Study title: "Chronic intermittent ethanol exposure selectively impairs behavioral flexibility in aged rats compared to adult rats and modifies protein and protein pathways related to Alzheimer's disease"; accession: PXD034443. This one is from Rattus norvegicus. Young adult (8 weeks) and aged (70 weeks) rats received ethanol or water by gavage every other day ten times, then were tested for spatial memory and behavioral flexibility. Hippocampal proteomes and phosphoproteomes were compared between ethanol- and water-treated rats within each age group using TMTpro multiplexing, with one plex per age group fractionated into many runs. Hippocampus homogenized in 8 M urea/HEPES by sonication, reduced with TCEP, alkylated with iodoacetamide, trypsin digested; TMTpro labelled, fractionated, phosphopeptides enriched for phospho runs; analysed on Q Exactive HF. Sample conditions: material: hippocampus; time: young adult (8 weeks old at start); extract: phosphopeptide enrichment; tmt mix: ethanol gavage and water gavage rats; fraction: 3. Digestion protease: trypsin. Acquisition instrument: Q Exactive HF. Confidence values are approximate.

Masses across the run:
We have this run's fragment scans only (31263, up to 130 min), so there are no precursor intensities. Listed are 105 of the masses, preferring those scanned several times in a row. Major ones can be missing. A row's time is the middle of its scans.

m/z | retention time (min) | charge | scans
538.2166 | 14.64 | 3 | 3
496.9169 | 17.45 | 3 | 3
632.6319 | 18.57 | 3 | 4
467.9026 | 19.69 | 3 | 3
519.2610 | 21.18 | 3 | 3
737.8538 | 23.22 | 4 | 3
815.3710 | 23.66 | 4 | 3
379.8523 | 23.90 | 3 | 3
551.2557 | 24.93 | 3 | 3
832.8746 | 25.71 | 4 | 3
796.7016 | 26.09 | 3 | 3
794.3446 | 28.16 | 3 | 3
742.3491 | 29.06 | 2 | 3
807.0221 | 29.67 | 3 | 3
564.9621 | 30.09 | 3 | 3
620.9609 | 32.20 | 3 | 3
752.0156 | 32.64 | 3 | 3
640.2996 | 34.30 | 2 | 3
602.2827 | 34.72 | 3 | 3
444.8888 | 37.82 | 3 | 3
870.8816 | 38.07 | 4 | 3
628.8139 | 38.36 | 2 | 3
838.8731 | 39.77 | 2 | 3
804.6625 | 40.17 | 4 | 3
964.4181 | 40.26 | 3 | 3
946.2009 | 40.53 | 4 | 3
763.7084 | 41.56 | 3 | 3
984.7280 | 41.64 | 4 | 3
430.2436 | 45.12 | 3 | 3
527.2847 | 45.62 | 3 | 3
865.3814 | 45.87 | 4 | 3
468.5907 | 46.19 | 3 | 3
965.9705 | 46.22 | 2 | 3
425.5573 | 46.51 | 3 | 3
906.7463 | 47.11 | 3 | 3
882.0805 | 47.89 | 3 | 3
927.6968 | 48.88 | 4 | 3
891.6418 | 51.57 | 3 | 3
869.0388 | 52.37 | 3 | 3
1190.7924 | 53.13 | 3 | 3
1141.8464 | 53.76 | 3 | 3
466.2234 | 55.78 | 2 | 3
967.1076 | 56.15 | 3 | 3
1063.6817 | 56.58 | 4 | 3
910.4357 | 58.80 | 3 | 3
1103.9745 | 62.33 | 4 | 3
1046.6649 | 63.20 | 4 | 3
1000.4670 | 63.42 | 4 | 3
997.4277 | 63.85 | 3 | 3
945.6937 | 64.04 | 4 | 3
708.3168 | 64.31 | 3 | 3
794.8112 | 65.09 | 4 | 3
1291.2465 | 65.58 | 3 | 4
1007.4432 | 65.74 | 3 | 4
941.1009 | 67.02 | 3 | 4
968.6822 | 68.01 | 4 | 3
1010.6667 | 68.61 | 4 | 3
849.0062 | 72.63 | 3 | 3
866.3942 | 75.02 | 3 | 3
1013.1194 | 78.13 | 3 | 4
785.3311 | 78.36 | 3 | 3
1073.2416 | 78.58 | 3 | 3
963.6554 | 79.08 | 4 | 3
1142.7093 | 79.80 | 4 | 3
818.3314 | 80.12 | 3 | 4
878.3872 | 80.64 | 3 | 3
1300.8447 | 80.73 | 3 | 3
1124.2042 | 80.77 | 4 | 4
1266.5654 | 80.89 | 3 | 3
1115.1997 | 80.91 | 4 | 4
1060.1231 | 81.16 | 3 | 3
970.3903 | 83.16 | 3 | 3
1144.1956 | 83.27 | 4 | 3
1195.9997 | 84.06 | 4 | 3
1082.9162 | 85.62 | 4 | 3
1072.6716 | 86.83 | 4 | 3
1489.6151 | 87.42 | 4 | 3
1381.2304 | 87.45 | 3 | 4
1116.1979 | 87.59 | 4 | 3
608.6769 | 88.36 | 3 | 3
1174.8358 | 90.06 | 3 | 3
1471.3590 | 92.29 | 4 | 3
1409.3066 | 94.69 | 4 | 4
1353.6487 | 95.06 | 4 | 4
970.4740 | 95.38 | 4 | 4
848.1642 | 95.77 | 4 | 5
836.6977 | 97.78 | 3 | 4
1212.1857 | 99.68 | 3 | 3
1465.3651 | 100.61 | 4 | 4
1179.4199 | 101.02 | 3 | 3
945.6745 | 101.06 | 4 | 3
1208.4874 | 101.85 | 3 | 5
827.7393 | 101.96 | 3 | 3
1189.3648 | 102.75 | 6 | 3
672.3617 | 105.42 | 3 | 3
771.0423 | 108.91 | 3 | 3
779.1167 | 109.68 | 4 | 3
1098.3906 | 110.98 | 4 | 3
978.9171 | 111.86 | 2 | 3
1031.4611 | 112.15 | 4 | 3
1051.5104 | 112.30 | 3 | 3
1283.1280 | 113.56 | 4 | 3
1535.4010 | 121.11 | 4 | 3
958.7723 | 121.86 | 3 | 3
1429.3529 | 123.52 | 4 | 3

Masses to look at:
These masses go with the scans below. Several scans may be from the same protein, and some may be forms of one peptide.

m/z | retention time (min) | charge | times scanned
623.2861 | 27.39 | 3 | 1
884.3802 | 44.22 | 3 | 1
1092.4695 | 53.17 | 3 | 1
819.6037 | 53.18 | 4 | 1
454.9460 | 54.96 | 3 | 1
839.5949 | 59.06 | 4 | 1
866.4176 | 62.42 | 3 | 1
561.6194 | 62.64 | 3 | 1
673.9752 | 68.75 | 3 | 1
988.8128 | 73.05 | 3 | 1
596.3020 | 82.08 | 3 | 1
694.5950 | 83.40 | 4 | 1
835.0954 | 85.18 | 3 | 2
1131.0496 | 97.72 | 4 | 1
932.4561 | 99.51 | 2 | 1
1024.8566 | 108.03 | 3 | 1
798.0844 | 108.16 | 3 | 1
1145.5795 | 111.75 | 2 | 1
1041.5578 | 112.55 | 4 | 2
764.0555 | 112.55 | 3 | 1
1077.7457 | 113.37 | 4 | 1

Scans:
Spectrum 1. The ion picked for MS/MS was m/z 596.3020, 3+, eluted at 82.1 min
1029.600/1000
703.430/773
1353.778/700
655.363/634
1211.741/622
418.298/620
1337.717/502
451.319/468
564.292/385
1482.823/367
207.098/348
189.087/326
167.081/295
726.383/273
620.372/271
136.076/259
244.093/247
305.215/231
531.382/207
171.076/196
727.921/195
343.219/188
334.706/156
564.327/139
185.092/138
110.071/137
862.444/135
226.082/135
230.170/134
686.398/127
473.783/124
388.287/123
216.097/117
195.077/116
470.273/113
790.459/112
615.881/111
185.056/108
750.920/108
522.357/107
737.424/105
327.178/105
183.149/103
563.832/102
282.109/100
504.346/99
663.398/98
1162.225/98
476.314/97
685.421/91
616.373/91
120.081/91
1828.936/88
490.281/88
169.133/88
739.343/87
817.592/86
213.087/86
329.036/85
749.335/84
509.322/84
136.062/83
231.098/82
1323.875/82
Potential peptides:
1. (+304.21)-LLGDSRT(+79.97)PINETS (confidence 98%)
Protein: Solute carrier family 35 member F6 (Slc35f6, Q5RKH7)
Annotated peaks: 189.09: y2-H2O, 207.10: y2, 213.09: int(ET-H2O), 216.10: int(NE-CO), 226.08: int(NE-H2O), 231.10: int(ET), 244.09: int(NE), 305.22: whole tag, 418.30: b1, 473.78: b6²⁺, 531.38: b2, 563.83: b8-H3PO4²⁺, 564.29: b7²⁺, 620.37: b9-H3PO4²⁺, 685.42: b4-H2O, 703.43: b4, 726.38: b10²⁺, 790.46: b5, 1029.60: b7-H3PO4, 1337.72: b9, 1353.78: b10-H3PO4, 1482.82: b11-H3PO4

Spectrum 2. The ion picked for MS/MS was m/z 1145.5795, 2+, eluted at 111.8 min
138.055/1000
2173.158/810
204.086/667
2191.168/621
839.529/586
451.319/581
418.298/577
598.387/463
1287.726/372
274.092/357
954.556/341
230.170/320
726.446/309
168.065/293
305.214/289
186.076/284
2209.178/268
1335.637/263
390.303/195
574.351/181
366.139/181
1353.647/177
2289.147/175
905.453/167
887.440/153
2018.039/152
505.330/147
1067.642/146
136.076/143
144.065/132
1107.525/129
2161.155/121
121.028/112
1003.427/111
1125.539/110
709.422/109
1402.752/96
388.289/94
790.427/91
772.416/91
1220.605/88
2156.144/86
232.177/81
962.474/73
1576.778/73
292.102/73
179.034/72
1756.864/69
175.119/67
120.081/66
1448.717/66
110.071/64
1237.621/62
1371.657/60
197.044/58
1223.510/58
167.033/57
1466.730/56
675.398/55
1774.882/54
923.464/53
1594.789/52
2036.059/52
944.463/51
Potential peptides:
1. (+304.21)-LSS(+79.97)TDDGYIDLQFK(+304.21) (confidence 75%)
2. (+304.21)-LSST(+79.97)DDGYIDLQFK(+304.21) (confidence 25%)
These differ only in where the modification sits.
Protein: Transmembrane protein 230 (Tmem230, Q5BJP5)
Annotated peaks for the leading candidate: 120.08: imm. F, 136.08: imm. Y, 305.21: whole tag, 390.30: a1, 418.30: b1, 451.32: y1, 505.33: b2, 574.35: b3-H3PO4, 598.39: y2, 675.40: b4-H3PO4, 709.42: y3-NH3, 726.45: y3, 790.43: b5-H3PO4, 839.53: y4, 905.45: b6-H3PO4, 954.56: y5, 962.47: b7-H3PO4, 1003.43: b6, 1067.64: y6, 1125.54: b8-H3PO4, 1223.51: b8, 1287.73: y8, 1353.65: b10-H3PO4, 1402.75: y9, 1466.73: b11-H3PO4, 1594.79: b12-H3PO4, 1774.88: y13-H3PO4

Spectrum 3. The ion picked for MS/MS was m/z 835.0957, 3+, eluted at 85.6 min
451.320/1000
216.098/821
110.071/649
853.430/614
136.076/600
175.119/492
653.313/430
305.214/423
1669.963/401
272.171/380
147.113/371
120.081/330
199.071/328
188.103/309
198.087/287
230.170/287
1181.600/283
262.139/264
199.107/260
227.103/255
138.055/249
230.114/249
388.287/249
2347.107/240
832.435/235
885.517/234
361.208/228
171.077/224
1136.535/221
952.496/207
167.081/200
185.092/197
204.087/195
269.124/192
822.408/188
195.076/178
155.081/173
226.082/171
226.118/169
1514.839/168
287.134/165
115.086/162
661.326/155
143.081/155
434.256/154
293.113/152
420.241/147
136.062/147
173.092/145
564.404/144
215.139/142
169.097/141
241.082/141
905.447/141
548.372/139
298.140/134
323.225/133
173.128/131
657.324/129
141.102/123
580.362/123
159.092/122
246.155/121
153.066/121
Potential peptides: no peptide assigned

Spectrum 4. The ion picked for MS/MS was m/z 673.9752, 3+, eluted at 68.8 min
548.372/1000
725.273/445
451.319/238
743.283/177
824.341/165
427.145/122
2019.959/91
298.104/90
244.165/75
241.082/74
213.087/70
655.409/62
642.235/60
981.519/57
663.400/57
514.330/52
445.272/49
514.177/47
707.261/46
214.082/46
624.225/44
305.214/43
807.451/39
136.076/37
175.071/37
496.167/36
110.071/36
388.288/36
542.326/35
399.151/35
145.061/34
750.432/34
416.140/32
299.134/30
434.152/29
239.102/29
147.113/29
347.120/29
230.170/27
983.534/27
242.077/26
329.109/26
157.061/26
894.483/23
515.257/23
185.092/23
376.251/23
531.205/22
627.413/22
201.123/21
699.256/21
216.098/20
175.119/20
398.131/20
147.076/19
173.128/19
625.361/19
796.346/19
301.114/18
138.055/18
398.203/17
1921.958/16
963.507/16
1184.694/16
Potential peptides:
1. (+42.01)-S(+79.97)EGESQTVVSSGSDPK(+304.21) (confidence 98%)
Protein: Nuclear receptor-binding protein (Nrbp1, A0A8I6GAD6)
Annotated peaks: 145.06: int(SG), 147.08: int(SS-CO), 157.06: int(SS-H2O), 173.13: int(TV-CO), 175.07: int(SS), 185.09: int(DP-CO), 201.12: int(TV), 213.09: int(DP), 216.10: int(SQ), 241.08: b2-H3PO4, 298.10: b3-H3PO4, 305.21: whole tag, 347.12: int(SGSD), 427.15: b4-H3PO4, 451.32: y1, 514.18: b5-H3PO4, 548.37: y2, 642.24: b6-H3PO4, 663.40: y3, 743.28: b7-H3PO4, 750.43: y4, 807.45: y5, 894.48: y6, 963.51: y7-H2O, 981.52: y7

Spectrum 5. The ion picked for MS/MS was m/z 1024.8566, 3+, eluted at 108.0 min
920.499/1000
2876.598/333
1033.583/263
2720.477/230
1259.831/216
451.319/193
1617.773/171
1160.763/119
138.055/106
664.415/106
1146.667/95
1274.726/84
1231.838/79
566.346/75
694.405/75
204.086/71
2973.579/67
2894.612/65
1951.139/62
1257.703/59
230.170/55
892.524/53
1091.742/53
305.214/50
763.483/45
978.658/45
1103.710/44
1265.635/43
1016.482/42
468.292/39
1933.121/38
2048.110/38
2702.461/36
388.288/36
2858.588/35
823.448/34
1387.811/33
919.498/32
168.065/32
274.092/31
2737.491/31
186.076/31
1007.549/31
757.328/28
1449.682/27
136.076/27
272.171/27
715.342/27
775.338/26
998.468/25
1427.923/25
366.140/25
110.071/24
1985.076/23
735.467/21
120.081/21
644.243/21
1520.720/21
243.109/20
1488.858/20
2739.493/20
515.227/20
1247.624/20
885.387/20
Potential peptides:
1. (+304.21)-LK(+304.21)QLS(+79.97)VPAS(+79.97)DEEDEVPVPVPR (confidence 99%)
Protein: ATP-binding cassette sub-family F member 1 (Abcf1, Q6MG08)
Annotated peaks: 272.17: y2, 305.21: whole tag, 468.29: y4, 664.42: y6, 763.48: y7, 892.52: y8, 978.66: b3, 1007.55: y9, 1091.74: b4, 1160.76: b5-H3PO4, 1247.62: y11-H2O, 1259.83: b6-H3PO4, 1265.64: y11, 1427.92: b8-H3PO4, 1449.68: y13-H3PO4, 1520.72: y14-H3PO4, 1617.77: y15-H3PO4

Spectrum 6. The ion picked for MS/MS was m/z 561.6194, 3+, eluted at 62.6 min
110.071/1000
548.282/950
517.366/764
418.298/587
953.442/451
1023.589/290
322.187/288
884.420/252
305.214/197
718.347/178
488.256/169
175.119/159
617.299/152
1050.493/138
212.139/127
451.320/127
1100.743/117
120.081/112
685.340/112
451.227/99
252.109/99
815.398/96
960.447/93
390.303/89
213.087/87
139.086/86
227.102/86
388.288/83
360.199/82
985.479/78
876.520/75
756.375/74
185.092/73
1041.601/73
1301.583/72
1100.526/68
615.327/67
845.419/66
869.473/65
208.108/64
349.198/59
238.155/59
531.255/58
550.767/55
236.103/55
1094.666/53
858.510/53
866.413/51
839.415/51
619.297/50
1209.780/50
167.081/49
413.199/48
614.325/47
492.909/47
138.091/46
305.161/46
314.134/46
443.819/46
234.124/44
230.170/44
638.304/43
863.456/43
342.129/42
Potential peptides:
1. (+304.21)-IVPSS(+79.97)PTEQGQR (confidence 90%)
2. (+304.21)-IVPS(+79.97)SPTEQGQR (confidence 5%)
These differ only in where the modification sits.
Protein: TP53-binding protein 1 (Tp53bp1, F1M842)
Annotated peaks for the leading candidate: 175.12: y1, 305.21: whole tag, 360.20: y3, 390.30: a1, 418.30: b1, 488.26: y4, 517.37: b2, 617.30: y5, 718.35: y6, 815.40: y7, 884.42: y8-H3PO4

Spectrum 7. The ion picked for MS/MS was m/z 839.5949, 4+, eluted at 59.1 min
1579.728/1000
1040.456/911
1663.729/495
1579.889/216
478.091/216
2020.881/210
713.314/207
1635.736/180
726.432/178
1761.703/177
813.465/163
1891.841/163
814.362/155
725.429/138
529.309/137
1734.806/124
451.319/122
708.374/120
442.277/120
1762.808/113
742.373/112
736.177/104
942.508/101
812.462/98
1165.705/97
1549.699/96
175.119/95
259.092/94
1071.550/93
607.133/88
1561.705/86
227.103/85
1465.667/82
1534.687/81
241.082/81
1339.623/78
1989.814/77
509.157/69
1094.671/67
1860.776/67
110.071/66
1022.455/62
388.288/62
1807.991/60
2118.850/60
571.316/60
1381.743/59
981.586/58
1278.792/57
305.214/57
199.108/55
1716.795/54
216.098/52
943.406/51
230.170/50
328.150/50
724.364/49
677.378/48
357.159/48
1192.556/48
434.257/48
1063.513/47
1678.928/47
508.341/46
Potential peptides:
1. (+304.21)-EHHPEEEFS(+79.97)GS(+79.97)EVEEVPETPC(+57.02)GSHR (confidence 99%)
Protein: TP53-binding protein 1 (Tp53bp1, F1M842)
Annotated peaks: 110.07: imm. H, 175.12: y1, 305.21: whole tag, 328.15: int(PET), 357.16: y6²⁺, 434.26: b1, 571.32: b2, 708.37: b3, 713.31: y6, 814.36: y7, 943.41: y8, 1022.46: y9-H2O, 1040.46: y9, 1063.51: b6, 1192.56: b7, 1339.62: b8, 1465.67: b10-H3PO4, 1761.70: b12-H3PO4, 1860.78: b13-H3PO4, 1989.81: b14-H3PO4, 2118.85: b15-H3PO4

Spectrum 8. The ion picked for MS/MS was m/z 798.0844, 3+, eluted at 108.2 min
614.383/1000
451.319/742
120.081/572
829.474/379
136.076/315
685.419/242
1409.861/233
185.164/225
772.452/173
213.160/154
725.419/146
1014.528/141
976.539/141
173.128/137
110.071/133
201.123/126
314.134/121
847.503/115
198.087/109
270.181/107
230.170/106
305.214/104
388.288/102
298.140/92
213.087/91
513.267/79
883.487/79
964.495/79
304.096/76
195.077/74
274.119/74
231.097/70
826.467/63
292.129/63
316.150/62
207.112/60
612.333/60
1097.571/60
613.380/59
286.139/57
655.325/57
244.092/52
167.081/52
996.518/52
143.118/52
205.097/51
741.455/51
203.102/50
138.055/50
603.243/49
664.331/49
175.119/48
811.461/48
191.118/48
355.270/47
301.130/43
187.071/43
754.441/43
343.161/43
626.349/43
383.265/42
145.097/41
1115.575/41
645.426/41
Potential peptides:
1. IVGLDQVTGMTETAFGSAYK(+304.21) (confidence 99%)
Protein: Myosin-10 (Myh10, Q9JLT0)
Annotated peaks: 120.08: imm. F, 136.08: imm. Y, 173.13: int(VT-CO), 185.16: a2, 201.12: int(VT), 203.10: int(TE-CO), 205.10: int(FG), 213.09: int(TE-H2O), 213.16: b2, 231.10: int(TE), 244.09: int(DQ), 270.18: b3, 274.12: int(FGS-H2O), 286.14: int(GLD), 292.13: int(FGS), 305.21: whole tag, 343.16: int(DQV), 355.27: a4, 383.27: b4, 451.32: y1, 614.38: y2, 626.35: b6, 685.42: y3, 725.42: b7, 754.44: y4-H2O, 772.45: y4, 811.46: y5-H2O, 826.47: b8, 829.47: y5, 883.49: b9, 976.54: y6, 996.52: b10-H2O, 1014.53: b10, 1097.57: b11-H2O, 1115.58: b11

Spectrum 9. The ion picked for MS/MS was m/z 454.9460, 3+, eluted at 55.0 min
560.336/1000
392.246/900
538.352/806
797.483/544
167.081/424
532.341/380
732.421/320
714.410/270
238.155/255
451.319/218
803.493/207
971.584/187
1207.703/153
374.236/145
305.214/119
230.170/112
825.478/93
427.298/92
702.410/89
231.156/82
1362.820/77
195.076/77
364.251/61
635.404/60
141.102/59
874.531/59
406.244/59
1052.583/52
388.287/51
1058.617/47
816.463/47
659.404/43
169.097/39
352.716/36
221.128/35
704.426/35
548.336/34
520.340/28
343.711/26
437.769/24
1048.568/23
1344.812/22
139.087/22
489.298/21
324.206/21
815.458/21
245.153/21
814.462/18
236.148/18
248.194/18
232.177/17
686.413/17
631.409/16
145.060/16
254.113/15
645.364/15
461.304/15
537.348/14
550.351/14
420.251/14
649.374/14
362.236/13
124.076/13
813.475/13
Potential peptides:
1. (+304.21)-SPASPAPK(+304.21) (confidence 98%)
Protein: Protein kintoun (Dnaaf2, Q5FVL7)
Annotated peaks: 305.21: whole tag, 364.25: a1, 392.25: b1, 437.77: y6²⁺, 451.32: y1, 461.30: a2, 489.30: b2, 532.34: a3, 560.34: b3, 803.49: y5, 815.46: b6, 874.53: y6, 971.58: y7, 1362.82: p

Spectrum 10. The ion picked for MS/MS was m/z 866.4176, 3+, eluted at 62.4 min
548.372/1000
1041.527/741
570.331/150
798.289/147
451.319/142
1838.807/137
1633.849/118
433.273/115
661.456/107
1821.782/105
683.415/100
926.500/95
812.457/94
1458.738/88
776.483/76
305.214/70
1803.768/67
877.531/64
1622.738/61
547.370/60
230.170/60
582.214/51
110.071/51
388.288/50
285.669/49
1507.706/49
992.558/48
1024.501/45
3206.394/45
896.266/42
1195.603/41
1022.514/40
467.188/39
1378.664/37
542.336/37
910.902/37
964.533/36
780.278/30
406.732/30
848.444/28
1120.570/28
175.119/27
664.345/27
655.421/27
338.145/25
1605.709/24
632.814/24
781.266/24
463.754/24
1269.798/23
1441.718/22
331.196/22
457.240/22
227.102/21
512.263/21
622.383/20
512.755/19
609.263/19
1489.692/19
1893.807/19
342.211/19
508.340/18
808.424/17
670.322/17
Potential peptides:
1. (+304.21)-QHLENDPGS(+79.97)NEDTDIPK(+304.21) (confidence 99%)
Protein: Thioredoxin-like protein 1 (Txnl1, Q920J4)
Annotated peaks: 110.07: imm. H, 285.67: b2²⁺, 305.21: whole tag, 342.21: b3²⁺, 406.73: b4²⁺, 433.27: b1, 451.32: y1, 463.75: b5²⁺, 512.26: b6-H2O²⁺, 512.76: b6-NH3²⁺, 542.34: a2, 548.37: y2, 570.33: b2, 632.81: b9-H3PO4²⁺, 655.42: a3, 661.46: y3, 683.42: b3, 776.48: y4, 812.46: b4, 877.53: y5, 926.50: b5, 992.56: y6, 1024.50: b6-NH3, 1041.53: b6, 1120.57: b7-H2O, 1195.60: b8, 1378.66: b10-H3PO4, 1458.74: y11-H3PO4, 1507.71: b11-H3PO4, 1622.74: b12-H3PO4, 1838.81: b14-H3PO4

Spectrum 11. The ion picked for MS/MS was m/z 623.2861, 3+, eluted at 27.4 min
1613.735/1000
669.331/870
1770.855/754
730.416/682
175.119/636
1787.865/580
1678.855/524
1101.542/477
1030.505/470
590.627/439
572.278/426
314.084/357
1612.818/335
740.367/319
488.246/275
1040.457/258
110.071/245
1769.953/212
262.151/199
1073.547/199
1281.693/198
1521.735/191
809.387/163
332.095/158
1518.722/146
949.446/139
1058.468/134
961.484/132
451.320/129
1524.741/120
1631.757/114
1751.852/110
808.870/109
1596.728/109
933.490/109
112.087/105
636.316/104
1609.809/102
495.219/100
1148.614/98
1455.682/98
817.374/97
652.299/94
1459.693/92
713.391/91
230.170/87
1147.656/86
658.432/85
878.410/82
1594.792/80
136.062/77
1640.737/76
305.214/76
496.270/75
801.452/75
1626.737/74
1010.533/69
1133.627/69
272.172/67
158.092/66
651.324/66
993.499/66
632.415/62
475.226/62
Potential peptides:
1. (+304.21)-RGPDAC(+57.02)S(+79.97)APPGGADR (confidence 99%)
Protein: Alpha-2A adrenergic receptor (Adra2a, P22909)
Annotated peaks: 112.09: imm. R-NH3, 158.09: y1-NH3, 175.12: y1, 305.21: whole tag, 475.23: y5, 495.22: int(PPGGAD), 572.28: y6, 590.63: p-H3PO4³⁺, 651.32: y7-H2O, 652.30: y7-NH3, 669.33: y7, 713.39: b4-NH3, 730.42: b4, 740.37: y8, 801.45: b5, 809.39: y9-H3PO4, 933.49: a6, 961.48: b6, 1030.51: b7-H3PO4, 1040.46: y11-H3PO4, 1101.54: b8-H3PO4

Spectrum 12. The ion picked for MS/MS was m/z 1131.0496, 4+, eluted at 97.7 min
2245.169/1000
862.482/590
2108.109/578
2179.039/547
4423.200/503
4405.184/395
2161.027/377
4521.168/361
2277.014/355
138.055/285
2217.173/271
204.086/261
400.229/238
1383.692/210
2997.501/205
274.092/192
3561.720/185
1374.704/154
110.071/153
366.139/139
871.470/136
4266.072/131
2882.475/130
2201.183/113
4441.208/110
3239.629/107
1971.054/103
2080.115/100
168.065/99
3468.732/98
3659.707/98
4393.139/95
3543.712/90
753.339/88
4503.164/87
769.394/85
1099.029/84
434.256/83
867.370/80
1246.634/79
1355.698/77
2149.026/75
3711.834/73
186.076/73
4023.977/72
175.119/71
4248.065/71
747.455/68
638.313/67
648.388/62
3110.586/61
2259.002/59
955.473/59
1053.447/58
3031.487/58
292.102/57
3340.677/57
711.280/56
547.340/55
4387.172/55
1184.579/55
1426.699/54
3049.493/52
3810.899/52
Potential peptides:
1. (+304.21)-ELTVDPTAAGDVRPIMHHPPSQIDDLETQWGVGSS(+79.97)PQR (confidence 80%)
2. (+304.21)-ELTVDPTAAGDVRPIMHHPPSQIDDLETQWGVGS(+79.97)SPQR (confidence 20%)
These differ only in where the modification sits.
Protein: Kinesin-like protein (rCG_44775, A6I5I0)
Annotated peaks for the leading candidate: 110.07: imm. H, 175.12: y1, 400.23: y3, 434.26: b1, 547.34: b2, 638.31: int(PPSQID), 648.39: b3, 711.28: y6, 747.46: b4, 769.39: y8-H3PO4, 862.48: b5, 867.37: y8, 955.47: y9-H3PO4, 1053.45: y9, 1184.58: y11-H3PO4, 1374.70: b11, 1426.70: y13-H3PO4, 1971.05: b16, 2080.12: a17, 2108.11: b17, 2179.04: y20-H3PO4, 2217.17: a18, 2245.17: b18, 2259.00: y20-H2O, 2277.01: y20, 2882.48: b24, 2997.50: b25, 3049.49: y27-H3PO4, 3110.59: b26, 3239.63: b27, 3340.68: b28, 3468.73: b29, 3561.72: y33-H3PO4, 3659.71: y33, 3711.83: b31, 3810.90: b32, 4023.98: b35-H3PO4, 4521.17: p

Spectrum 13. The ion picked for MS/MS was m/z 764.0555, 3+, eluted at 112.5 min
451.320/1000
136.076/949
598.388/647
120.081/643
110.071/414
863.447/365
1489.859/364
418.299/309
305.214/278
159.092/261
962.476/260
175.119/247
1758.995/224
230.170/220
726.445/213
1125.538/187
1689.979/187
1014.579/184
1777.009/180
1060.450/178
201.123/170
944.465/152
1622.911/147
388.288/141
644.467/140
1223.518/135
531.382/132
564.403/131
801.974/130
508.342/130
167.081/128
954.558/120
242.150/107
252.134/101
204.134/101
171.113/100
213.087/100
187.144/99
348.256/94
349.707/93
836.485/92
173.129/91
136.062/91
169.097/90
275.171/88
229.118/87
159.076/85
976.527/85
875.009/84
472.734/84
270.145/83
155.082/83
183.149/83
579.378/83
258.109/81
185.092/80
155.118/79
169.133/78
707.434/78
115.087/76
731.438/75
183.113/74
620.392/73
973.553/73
Potential peptides:
1. (+304.21)-LSS(+79.97)TDDGYIDLQFK(+304.21) (confidence 45%)
2. (+304.21)-LS(+79.97)STDDGYIDLQFK(+304.21) (confidence 35%)
3. (+304.21)-LSST(+79.97)DDGYIDLQFK(+304.21) (confidence 20%)
These differ only in where the modification sits.
Protein: Transmembrane protein 230 (Tmem230, Q5BJP5)
Annotated peaks for the leading candidate: 120.08: imm. F, 136.08: imm. Y, 305.21: whole tag, 418.30: b1, 451.32: y1, 598.39: y2, 726.45: y3, 954.56: y5, 962.48: b7-H3PO4, 1060.45: b7, 1125.54: b8-H3PO4, 1223.52: b8

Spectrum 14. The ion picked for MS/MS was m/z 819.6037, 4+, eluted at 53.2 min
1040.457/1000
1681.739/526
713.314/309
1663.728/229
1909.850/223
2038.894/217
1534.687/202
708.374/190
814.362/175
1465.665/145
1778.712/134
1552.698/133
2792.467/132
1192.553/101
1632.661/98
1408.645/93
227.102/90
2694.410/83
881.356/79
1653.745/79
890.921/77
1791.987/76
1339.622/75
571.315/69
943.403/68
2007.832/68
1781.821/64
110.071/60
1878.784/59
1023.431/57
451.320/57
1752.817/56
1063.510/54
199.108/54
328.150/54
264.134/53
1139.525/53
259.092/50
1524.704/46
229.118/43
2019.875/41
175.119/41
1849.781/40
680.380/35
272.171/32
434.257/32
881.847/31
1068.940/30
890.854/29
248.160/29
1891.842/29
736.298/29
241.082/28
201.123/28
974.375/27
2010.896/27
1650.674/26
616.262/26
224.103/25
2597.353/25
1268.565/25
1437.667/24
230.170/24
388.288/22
Against scan 7, the neutral mass is about 79.96 Da lighter. Shared peaks include that scan's b6, b7, b8, y1, y6, y7, y8 and y9.
Potential peptides:
1. (+304.21)-EHHPEEEFS(+79.97)GSEVEEVPETPC(+57.02)GSHR (confidence 65%)
2. (+304.21)-EHHPEEEFSGS(+79.97)EVEEVPETPC(+57.02)GSHR (confidence 35%)
These differ only in where the modification sits.
Protein: TP53-binding protein 1 (Tp53bp1, F1M842)
Annotated peaks for the leading candidate: 110.07: imm. H, 175.12: y1, 199.11: int(TP), 201.12: int(EV-CO), 227.10: int(PE), 229.12: int(EV), 241.08: int(EE-H2O), 259.09: int(EE), 328.15: int(PET), 434.26: b1, 571.32: b2, 616.26: y5, 680.38: a3, 708.37: b3, 713.31: y6, 814.36: y7, 881.36: b12-H2O²⁺, 943.40: y8, 1023.43: y9-NH3, 1040.46: y9, 1063.51: b6, 1068.94: b15²⁺, 1139.53: y10, 1192.55: b7, 1268.57: y11, 1339.62: b8, 1408.65: b9-H3PO4, 1465.67: b10-H3PO4, 1552.70: b11-H3PO4, 1632.66: b11-H2O, 1650.67: b11, 1681.74: b12-H3PO4, 1878.78: b13, 1909.85: b14-H3PO4, 2007.83: b14, 2038.89: b15-H3PO4

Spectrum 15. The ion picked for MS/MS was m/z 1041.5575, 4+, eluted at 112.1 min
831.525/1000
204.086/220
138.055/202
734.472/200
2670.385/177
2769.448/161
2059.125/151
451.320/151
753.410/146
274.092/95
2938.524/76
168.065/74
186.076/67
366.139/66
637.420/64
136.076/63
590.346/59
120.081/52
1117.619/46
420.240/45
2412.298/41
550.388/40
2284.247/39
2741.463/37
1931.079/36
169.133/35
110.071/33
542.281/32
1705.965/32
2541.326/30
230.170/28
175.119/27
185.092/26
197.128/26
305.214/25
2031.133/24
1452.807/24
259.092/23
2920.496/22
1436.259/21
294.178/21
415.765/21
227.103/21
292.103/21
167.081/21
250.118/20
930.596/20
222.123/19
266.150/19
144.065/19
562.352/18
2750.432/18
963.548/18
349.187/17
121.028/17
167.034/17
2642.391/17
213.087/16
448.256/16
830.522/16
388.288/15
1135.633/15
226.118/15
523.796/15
Potential peptides:
1. (+304.21)-N(+0.98)GIY(+79.97)PLTAFGLPRPQQPQQEEVTSPVVPPSVK(+304.21) (confidence 90%)
Protein: Nuclear receptor-binding protein (Nrbp1, A0A8I6GAD6)
Annotated peaks: 120.08: imm. F, 136.08: imm. Y, 167.08: int(SP-H2O), 169.13: int(PV-CO), 185.09: int(SP), 197.13: int(PV), 226.12: int(PQ), 259.09: int(EE), 305.21: whole tag, 420.24: b1, 451.32: y1, 550.39: y2, 562.35: a3, 590.35: b3, 637.42: y3, 734.47: y4, 831.53: y5, 930.60: y6

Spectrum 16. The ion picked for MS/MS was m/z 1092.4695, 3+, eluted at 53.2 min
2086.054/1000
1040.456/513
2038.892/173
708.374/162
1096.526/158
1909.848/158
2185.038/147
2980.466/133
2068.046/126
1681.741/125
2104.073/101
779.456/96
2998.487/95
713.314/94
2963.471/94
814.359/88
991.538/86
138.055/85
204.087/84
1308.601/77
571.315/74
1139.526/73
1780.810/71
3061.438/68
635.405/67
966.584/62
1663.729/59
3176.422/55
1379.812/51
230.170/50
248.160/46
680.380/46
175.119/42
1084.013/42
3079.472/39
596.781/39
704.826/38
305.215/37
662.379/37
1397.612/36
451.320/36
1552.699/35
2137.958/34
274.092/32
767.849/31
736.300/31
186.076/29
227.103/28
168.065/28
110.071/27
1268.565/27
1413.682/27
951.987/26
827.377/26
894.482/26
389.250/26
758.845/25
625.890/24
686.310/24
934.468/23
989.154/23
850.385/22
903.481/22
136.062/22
Compared with scan 7, the neutral mass is about 79.96 Da lighter. Recurring here: that scan's b2, b3, y1, y6, y7 and y9.
Potential peptides:
1. (+304.21)-EHHPEEEFS(+79.97)GSEVEEVPETPC(+57.02)GSHR (confidence 90%)
2. (+304.21)-EHHPEEEFSGS(+79.97)EVEEVPETPC(+57.02)GSHR (confidence 5%)
These differ only in where the modification sits.
Protein: TP53-binding protein 1 (Tp53bp1, F1M842)
Annotated peaks for the leading candidate: 110.07: imm. H, 175.12: y1, 305.22: whole tag, 571.32: b2, 596.78: b7²⁺, 680.38: a3, 704.83: b9-H3PO4²⁺, 708.37: b3, 713.31: y6, 814.36: y7, 934.47: b5, 1040.46: y9, 1139.53: y10, 1268.57: y11, 1397.61: y12, 1552.70: b11-H3PO4, 1681.74: b12-H3PO4, 1780.81: b13-H3PO4, 1909.85: b14-H3PO4, 2038.89: b15-H3PO4, 2137.96: b16-H3PO4

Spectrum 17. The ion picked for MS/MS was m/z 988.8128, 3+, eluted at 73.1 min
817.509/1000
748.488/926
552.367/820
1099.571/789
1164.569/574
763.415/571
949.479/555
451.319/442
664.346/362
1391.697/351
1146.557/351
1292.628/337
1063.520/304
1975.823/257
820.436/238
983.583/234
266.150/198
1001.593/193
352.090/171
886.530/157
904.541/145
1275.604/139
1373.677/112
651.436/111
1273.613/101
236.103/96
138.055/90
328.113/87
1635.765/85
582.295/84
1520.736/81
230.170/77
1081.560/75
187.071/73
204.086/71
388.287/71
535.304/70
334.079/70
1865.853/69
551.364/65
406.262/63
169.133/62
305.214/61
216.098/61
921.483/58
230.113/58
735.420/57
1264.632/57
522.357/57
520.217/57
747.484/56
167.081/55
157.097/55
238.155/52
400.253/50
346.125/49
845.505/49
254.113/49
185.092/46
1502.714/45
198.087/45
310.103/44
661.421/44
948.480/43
Potential peptides:
1. (+304.21)-TEEVGENTQVEDTEPSS(+79.97)PVTK(+304.21) (confidence 98%)
Protein: TP53-binding protein 1 (Tp53bp1, F1M842)
Annotated peaks: 157.10: int(VG), 167.08: int(PS-H2O), 185.09: int(PS), 187.07: int(GE), 198.09: int(NT-H2O), 216.10: int(NT), 230.11: int(TQ), 305.21: whole tag, 328.11: int(EDT-H2O), 334.08: int(PSS(+79.97)-H2O), 346.13: int(EDT), 352.09: int(PSS(+79.97)), 406.26: b1, 451.32: y1, 535.30: b2, 552.37: y2, 651.44: y3, 664.35: b3, 735.42: a4, 748.49: y4, 763.42: b4, 817.51: y5-H3PO4, 820.44: b5, 904.54: y6-H3PO4, 921.48: a6, 949.48: b6, 1001.59: y7-H3PO4, 1063.52: b7, 1081.56: y7-H2O, 1099.57: y7, 1146.56: b8-H2O, 1164.57: b8, 1264.63: a9, 1275.60: b9-NH3, 1292.63: b9, 1373.68: b10-H2O, 1391.70: b10, 1502.71: b11-H2O, 1520.74: b11, 1635.77: b12, 1865.85: b14

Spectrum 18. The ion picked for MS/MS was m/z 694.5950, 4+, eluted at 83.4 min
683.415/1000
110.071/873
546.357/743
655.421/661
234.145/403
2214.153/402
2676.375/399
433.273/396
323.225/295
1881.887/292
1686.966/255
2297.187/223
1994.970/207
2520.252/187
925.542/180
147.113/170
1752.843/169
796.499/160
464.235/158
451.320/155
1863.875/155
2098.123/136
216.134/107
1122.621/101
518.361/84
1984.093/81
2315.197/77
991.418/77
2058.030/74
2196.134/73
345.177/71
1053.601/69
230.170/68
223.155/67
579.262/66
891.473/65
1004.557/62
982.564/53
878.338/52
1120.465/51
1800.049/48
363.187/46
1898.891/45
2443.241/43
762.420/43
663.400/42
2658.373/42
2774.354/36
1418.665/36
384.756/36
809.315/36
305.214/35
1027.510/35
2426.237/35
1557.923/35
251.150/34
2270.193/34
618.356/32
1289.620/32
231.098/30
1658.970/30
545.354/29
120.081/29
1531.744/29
Potential peptides:
1. (+304.21)-QLHIEGAS(+79.97)LELSDDDTESK(+304.21) (confidence 75%)
2. (+304.21)-QLHIEGASLELSDDDTES(+79.97)K(+304.21) (confidence 15%)
3. (+304.21)-QLHIEGASLELS(+79.97)DDDTESK(+304.21) (confidence 5%)
These differ only in where the modification sits.
Protein: Myosin-10 (Myh10, Q9JLT0)
Annotated peaks for the leading candidate: 110.07: imm. H, 223.16: int(LH-CO), 231.10: int(TE), 251.15: int(LH), 305.21: whole tag, 433.27: b1, 451.32: y1, 518.36: a2, 546.36: b2, 618.36: b9-H3PO4²⁺, 655.42: a3, 683.42: b3, 796.50: b4, 925.54: b5, 982.56: b6, 1053.60: b7, 1122.62: b8-H3PO4, 1752.84: y14-H3PO4, 1881.89: y15-H3PO4, 1994.97: y16-H3PO4

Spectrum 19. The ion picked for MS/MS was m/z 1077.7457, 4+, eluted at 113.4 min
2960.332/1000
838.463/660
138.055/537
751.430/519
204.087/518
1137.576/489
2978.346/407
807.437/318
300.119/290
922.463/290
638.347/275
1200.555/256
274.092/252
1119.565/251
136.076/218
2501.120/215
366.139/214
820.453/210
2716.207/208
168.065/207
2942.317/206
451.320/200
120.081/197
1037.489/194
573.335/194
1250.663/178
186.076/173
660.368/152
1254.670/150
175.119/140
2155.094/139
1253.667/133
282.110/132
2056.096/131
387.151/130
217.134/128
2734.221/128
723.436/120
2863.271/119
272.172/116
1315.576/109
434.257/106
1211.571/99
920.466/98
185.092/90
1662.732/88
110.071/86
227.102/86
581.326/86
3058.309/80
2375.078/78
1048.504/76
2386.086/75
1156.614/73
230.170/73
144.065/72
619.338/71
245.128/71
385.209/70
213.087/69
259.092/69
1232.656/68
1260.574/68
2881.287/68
Potential peptides:
1. (+304.21)-EFGISPSDIPFSQGS(+79.97)GSRPDLSPSYDYDDFSPSITR (confidence 40%)
2. (+304.21)-EFGISPSDIPFSQGSGSRPDLS(+79.97)PSYDYDDFSPSITR (confidence 30%)
3. (+304.21)-EFGISPSDIPFS(+79.97)QGSGSRPDLSPSYDYDDFSPSITR (confidence 20%)
4. (+304.21)-EFGISPSDIPFSQGSGS(+79.97)RPDLSPSYDYDDFSPSITR (confidence 10%)
These differ only in where the modification sits.
Protein: Kinesin-like protein (rCG_44775, A6I5I0)
Annotated peaks for the leading candidate: 120.08: imm. F, 136.08: imm. Y, 175.12: y1, 185.09: int(SP), 213.09: int(PD), 217.13: int(PF-CO), 245.13: int(PF), 282.11: int(PSD-H2O), 300.12: int(PSD), 385.21: int(ISPS), 387.15: int(SPSD), 434.26: b1, 573.34: y5, 581.33: b2, 638.35: b3, 660.37: y6, 723.44: a4, 751.43: b4, 807.44: y7, 820.45: b5-H2O, 838.46: b5, 922.46: y8, 1037.49: y9, 1119.57: b8-H2O, 1137.58: b8, 1200.56: y10, 1232.66: b9-H2O, 1250.66: b9, 1315.58: y11, 1662.73: y14, 2375.08: y21, 2501.12: y23-H3PO4, 2716.21: y25-H3PO4, 2863.27: y26-H3PO4, 2960.33: y27-H3PO4, 3058.31: y27

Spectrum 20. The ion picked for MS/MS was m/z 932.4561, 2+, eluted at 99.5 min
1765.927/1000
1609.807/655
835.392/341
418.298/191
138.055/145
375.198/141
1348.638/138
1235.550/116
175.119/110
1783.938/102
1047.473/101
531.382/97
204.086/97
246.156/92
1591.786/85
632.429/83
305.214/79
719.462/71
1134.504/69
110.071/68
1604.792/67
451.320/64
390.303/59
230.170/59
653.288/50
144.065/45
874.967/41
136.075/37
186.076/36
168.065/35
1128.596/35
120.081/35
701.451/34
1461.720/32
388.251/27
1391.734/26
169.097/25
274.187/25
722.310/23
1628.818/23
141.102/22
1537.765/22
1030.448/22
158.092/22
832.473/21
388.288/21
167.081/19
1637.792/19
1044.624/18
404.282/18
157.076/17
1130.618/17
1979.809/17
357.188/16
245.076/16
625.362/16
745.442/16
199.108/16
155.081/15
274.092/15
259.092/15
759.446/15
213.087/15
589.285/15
Potential peptides:
1. (+304.21)-LLTSPDIS(+79.97)YDEAR (confidence 99%)
Protein: Spectrin beta chain (LOC314251, A6HCB4)
Annotated peaks: 136.08: imm. Y, 158.09: y1-NH3, 175.12: y1, 246.16: y2, 305.21: whole tag, 357.19: y3-H2O, 375.20: y3, 390.30: a1, 418.30: b1, 531.38: b2, 632.43: b3, 653.29: y5, 701.45: b4-H2O, 719.46: b4, 722.31: y6-H3PO4, 835.39: y7-H3PO4, 1044.62: b7, 1047.47: y9-H3PO4, 1134.50: y10-H3PO4, 1235.55: y11-H3PO4, 1348.64: y12-H3PO4, 1391.73: b10-H3PO4

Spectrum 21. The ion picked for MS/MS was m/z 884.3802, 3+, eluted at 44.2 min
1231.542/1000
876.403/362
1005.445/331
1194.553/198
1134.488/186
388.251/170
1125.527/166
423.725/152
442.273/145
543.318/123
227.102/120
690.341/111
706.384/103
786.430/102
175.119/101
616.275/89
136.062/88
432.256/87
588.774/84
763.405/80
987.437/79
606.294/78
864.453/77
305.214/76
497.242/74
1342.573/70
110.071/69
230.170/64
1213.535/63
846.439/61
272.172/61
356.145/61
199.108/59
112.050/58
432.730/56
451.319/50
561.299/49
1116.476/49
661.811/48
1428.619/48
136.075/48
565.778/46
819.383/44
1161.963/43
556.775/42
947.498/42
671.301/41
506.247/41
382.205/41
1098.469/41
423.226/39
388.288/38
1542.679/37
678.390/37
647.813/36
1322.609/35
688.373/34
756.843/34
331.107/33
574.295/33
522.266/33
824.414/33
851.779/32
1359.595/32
Potential peptides:
1. (+304.21)-HTYGTM(+15.99)NS(+79.97)QPEEGEEESGLR (confidence 99%)
Protein: Osmosensitive cation channel TMEM63C (Tmem63c, D3ZNF5)
Annotated peaks: 110.07: imm. H, 136.08: imm. Y, 175.12: y1, 199.11: int(PE-CO), 227.10: int(PE), 305.21: whole tag, 356.15: int(PEE), 382.21: b4²⁺, 423.73: b5-H2O²⁺, 432.26: y4, 432.73: b5²⁺, 442.27: b1, 497.24: b6-H2O²⁺, 506.25: b6²⁺, 543.32: b2, 561.30: y5, 616.28: y11²⁺, 661.81: b9-H3PO4²⁺, 671.30: y12-H2O²⁺, 678.39: a3, 688.37: b3-H2O, 690.34: y6, 706.38: b3, 763.41: b4, 819.38: y7, 846.44: b5-H2O, 864.45: b5, 876.40: y8, 987.44: y9-H2O, 1005.45: y9, 1116.48: y10-H2O, 1125.53: b7, 1134.49: y10, 1194.55: b8-H3PO4, 1213.54: y11-H2O, 1231.54: y11, 1322.61: b9-H3PO4, 1342.57: y12-NH3, 1359.60: y12, 1428.62: y13-H3PO4

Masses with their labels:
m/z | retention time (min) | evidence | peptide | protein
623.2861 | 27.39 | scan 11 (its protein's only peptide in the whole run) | (+304.21)-RGPDAC(+57.02)S(+79.97)APPGGADR | Adra2a (rests on one peptide)
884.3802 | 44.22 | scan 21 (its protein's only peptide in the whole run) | (+304.21)-HTYGTM(+15.99)NS(+79.97)QPEEGEEESGLR | Tmem63c (rests on one peptide)
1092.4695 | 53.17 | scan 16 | (+304.21)-EHHPEEEFS(+79.97)GSEVEEVPETPC(+57.02)GSHR (site uncertain) | Tp53bp1
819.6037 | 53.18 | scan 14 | (+304.21)-EHHPEEEFS(+79.97)GSEVEEVPETPC(+57.02)GSHR (site uncertain) | Tp53bp1
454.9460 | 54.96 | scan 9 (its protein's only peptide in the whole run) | (+304.21)-SPASPAPK(+304.21) | Dnaaf2 (rests on one peptide)
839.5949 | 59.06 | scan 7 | (+304.21)-EHHPEEEFS(+79.97)GS(+79.97)EVEEVPETPC(+57.02)GSHR | Tp53bp1
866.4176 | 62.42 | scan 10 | (+304.21)-QHLENDPGS(+79.97)NEDTDIPK(+304.21) | Txnl1
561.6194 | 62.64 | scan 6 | (+304.21)-IVPSS(+79.97)PTEQGQR (site uncertain) | Tp53bp1
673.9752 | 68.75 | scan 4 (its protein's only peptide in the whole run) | (+42.01)-S(+79.97)EGESQTVVSSGSDPK(+304.21) | Nrbp1 (rests on one peptide)
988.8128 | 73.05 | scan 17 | (+304.21)-TEEVGENTQVEDTEPSS(+79.97)PVTK(+304.21) | Tp53bp1
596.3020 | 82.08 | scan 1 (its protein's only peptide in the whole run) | (+304.21)-LLGDSRT(+79.97)PINETS | Slc35f6 (rests on one peptide)
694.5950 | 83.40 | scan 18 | (+304.21)-QLHIEGAS(+79.97)LELSDDDTESK(+304.21) (site uncertain) | Myh10
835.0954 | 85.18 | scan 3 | unassigned | -
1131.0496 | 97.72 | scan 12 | (+304.21)-ELTVDPTAAGDVRPIMHHPPSQIDDLETQWGVGSS(+79.97)PQR (site uncertain) | Kinesin-like protein (A6I5I0)
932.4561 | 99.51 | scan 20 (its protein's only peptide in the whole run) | (+304.21)-LLTSPDIS(+79.97)YDEAR | Spectrin beta chain (A6HCB4) (rests on one peptide)
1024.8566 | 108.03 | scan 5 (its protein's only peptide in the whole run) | (+304.21)-LK(+304.21)QLS(+79.97)VPAS(+79.97)DEEDEVPVPVPR | Abcf1 (rests on one peptide)
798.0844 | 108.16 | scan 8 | IVGLDQVTGMTETAFGSAYK(+304.21) | Myh10
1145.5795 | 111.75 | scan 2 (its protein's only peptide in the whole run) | (+304.21)-LSS(+79.97)TDDGYIDLQFK(+304.21) (site uncertain) | Tmem230 (rests on one peptide)
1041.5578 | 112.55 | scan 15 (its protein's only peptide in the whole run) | (+304.21)-N(+0.98)GIY(+79.97)PLTAFGLPRPQQPQQEEVTSPVVPPSVK(+304.21) | Nrbp1 (rests on one peptide)
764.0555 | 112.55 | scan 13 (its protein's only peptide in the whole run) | (+304.21)-LSS(+79.97)TDDGYIDLQFK(+304.21) (site uncertain) | Tmem230 (rests on one peptide)
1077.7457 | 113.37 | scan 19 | (+304.21)-EFGISPSDIPFSQGS(+79.97)GSRPDLSPSYDYDDFSPSITR (site uncertain) | Kinesin-like protein (A6I5I0)

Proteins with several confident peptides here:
- Scans 4 and 15: 2 peptides of Nuclear receptor-binding protein (Nrbp1, A0A8I6GAD6). These scans cover residues 40-55 and 437-468 of its 573 residues.
- Scans 6, 7, 14, 16 and 17: 3 peptides of TP53-binding protein 1 (Tp53bp1, F1M842). These scans cover residues 380-391, 538-558 and 653-677 of its 1972 residues.
- Scans 8 and 18: 2 peptides of Myosin-10 (Myh10, Q9JLT0). These scans cover residues 625-644 and 1945-1963 of its 1976 residues.
- Scans 12 and 19: 2 peptides of Kinesin-like protein (rCG_44775, A6I5I0). These scans cover residues 551-586 and 589-626 of its 743 residues.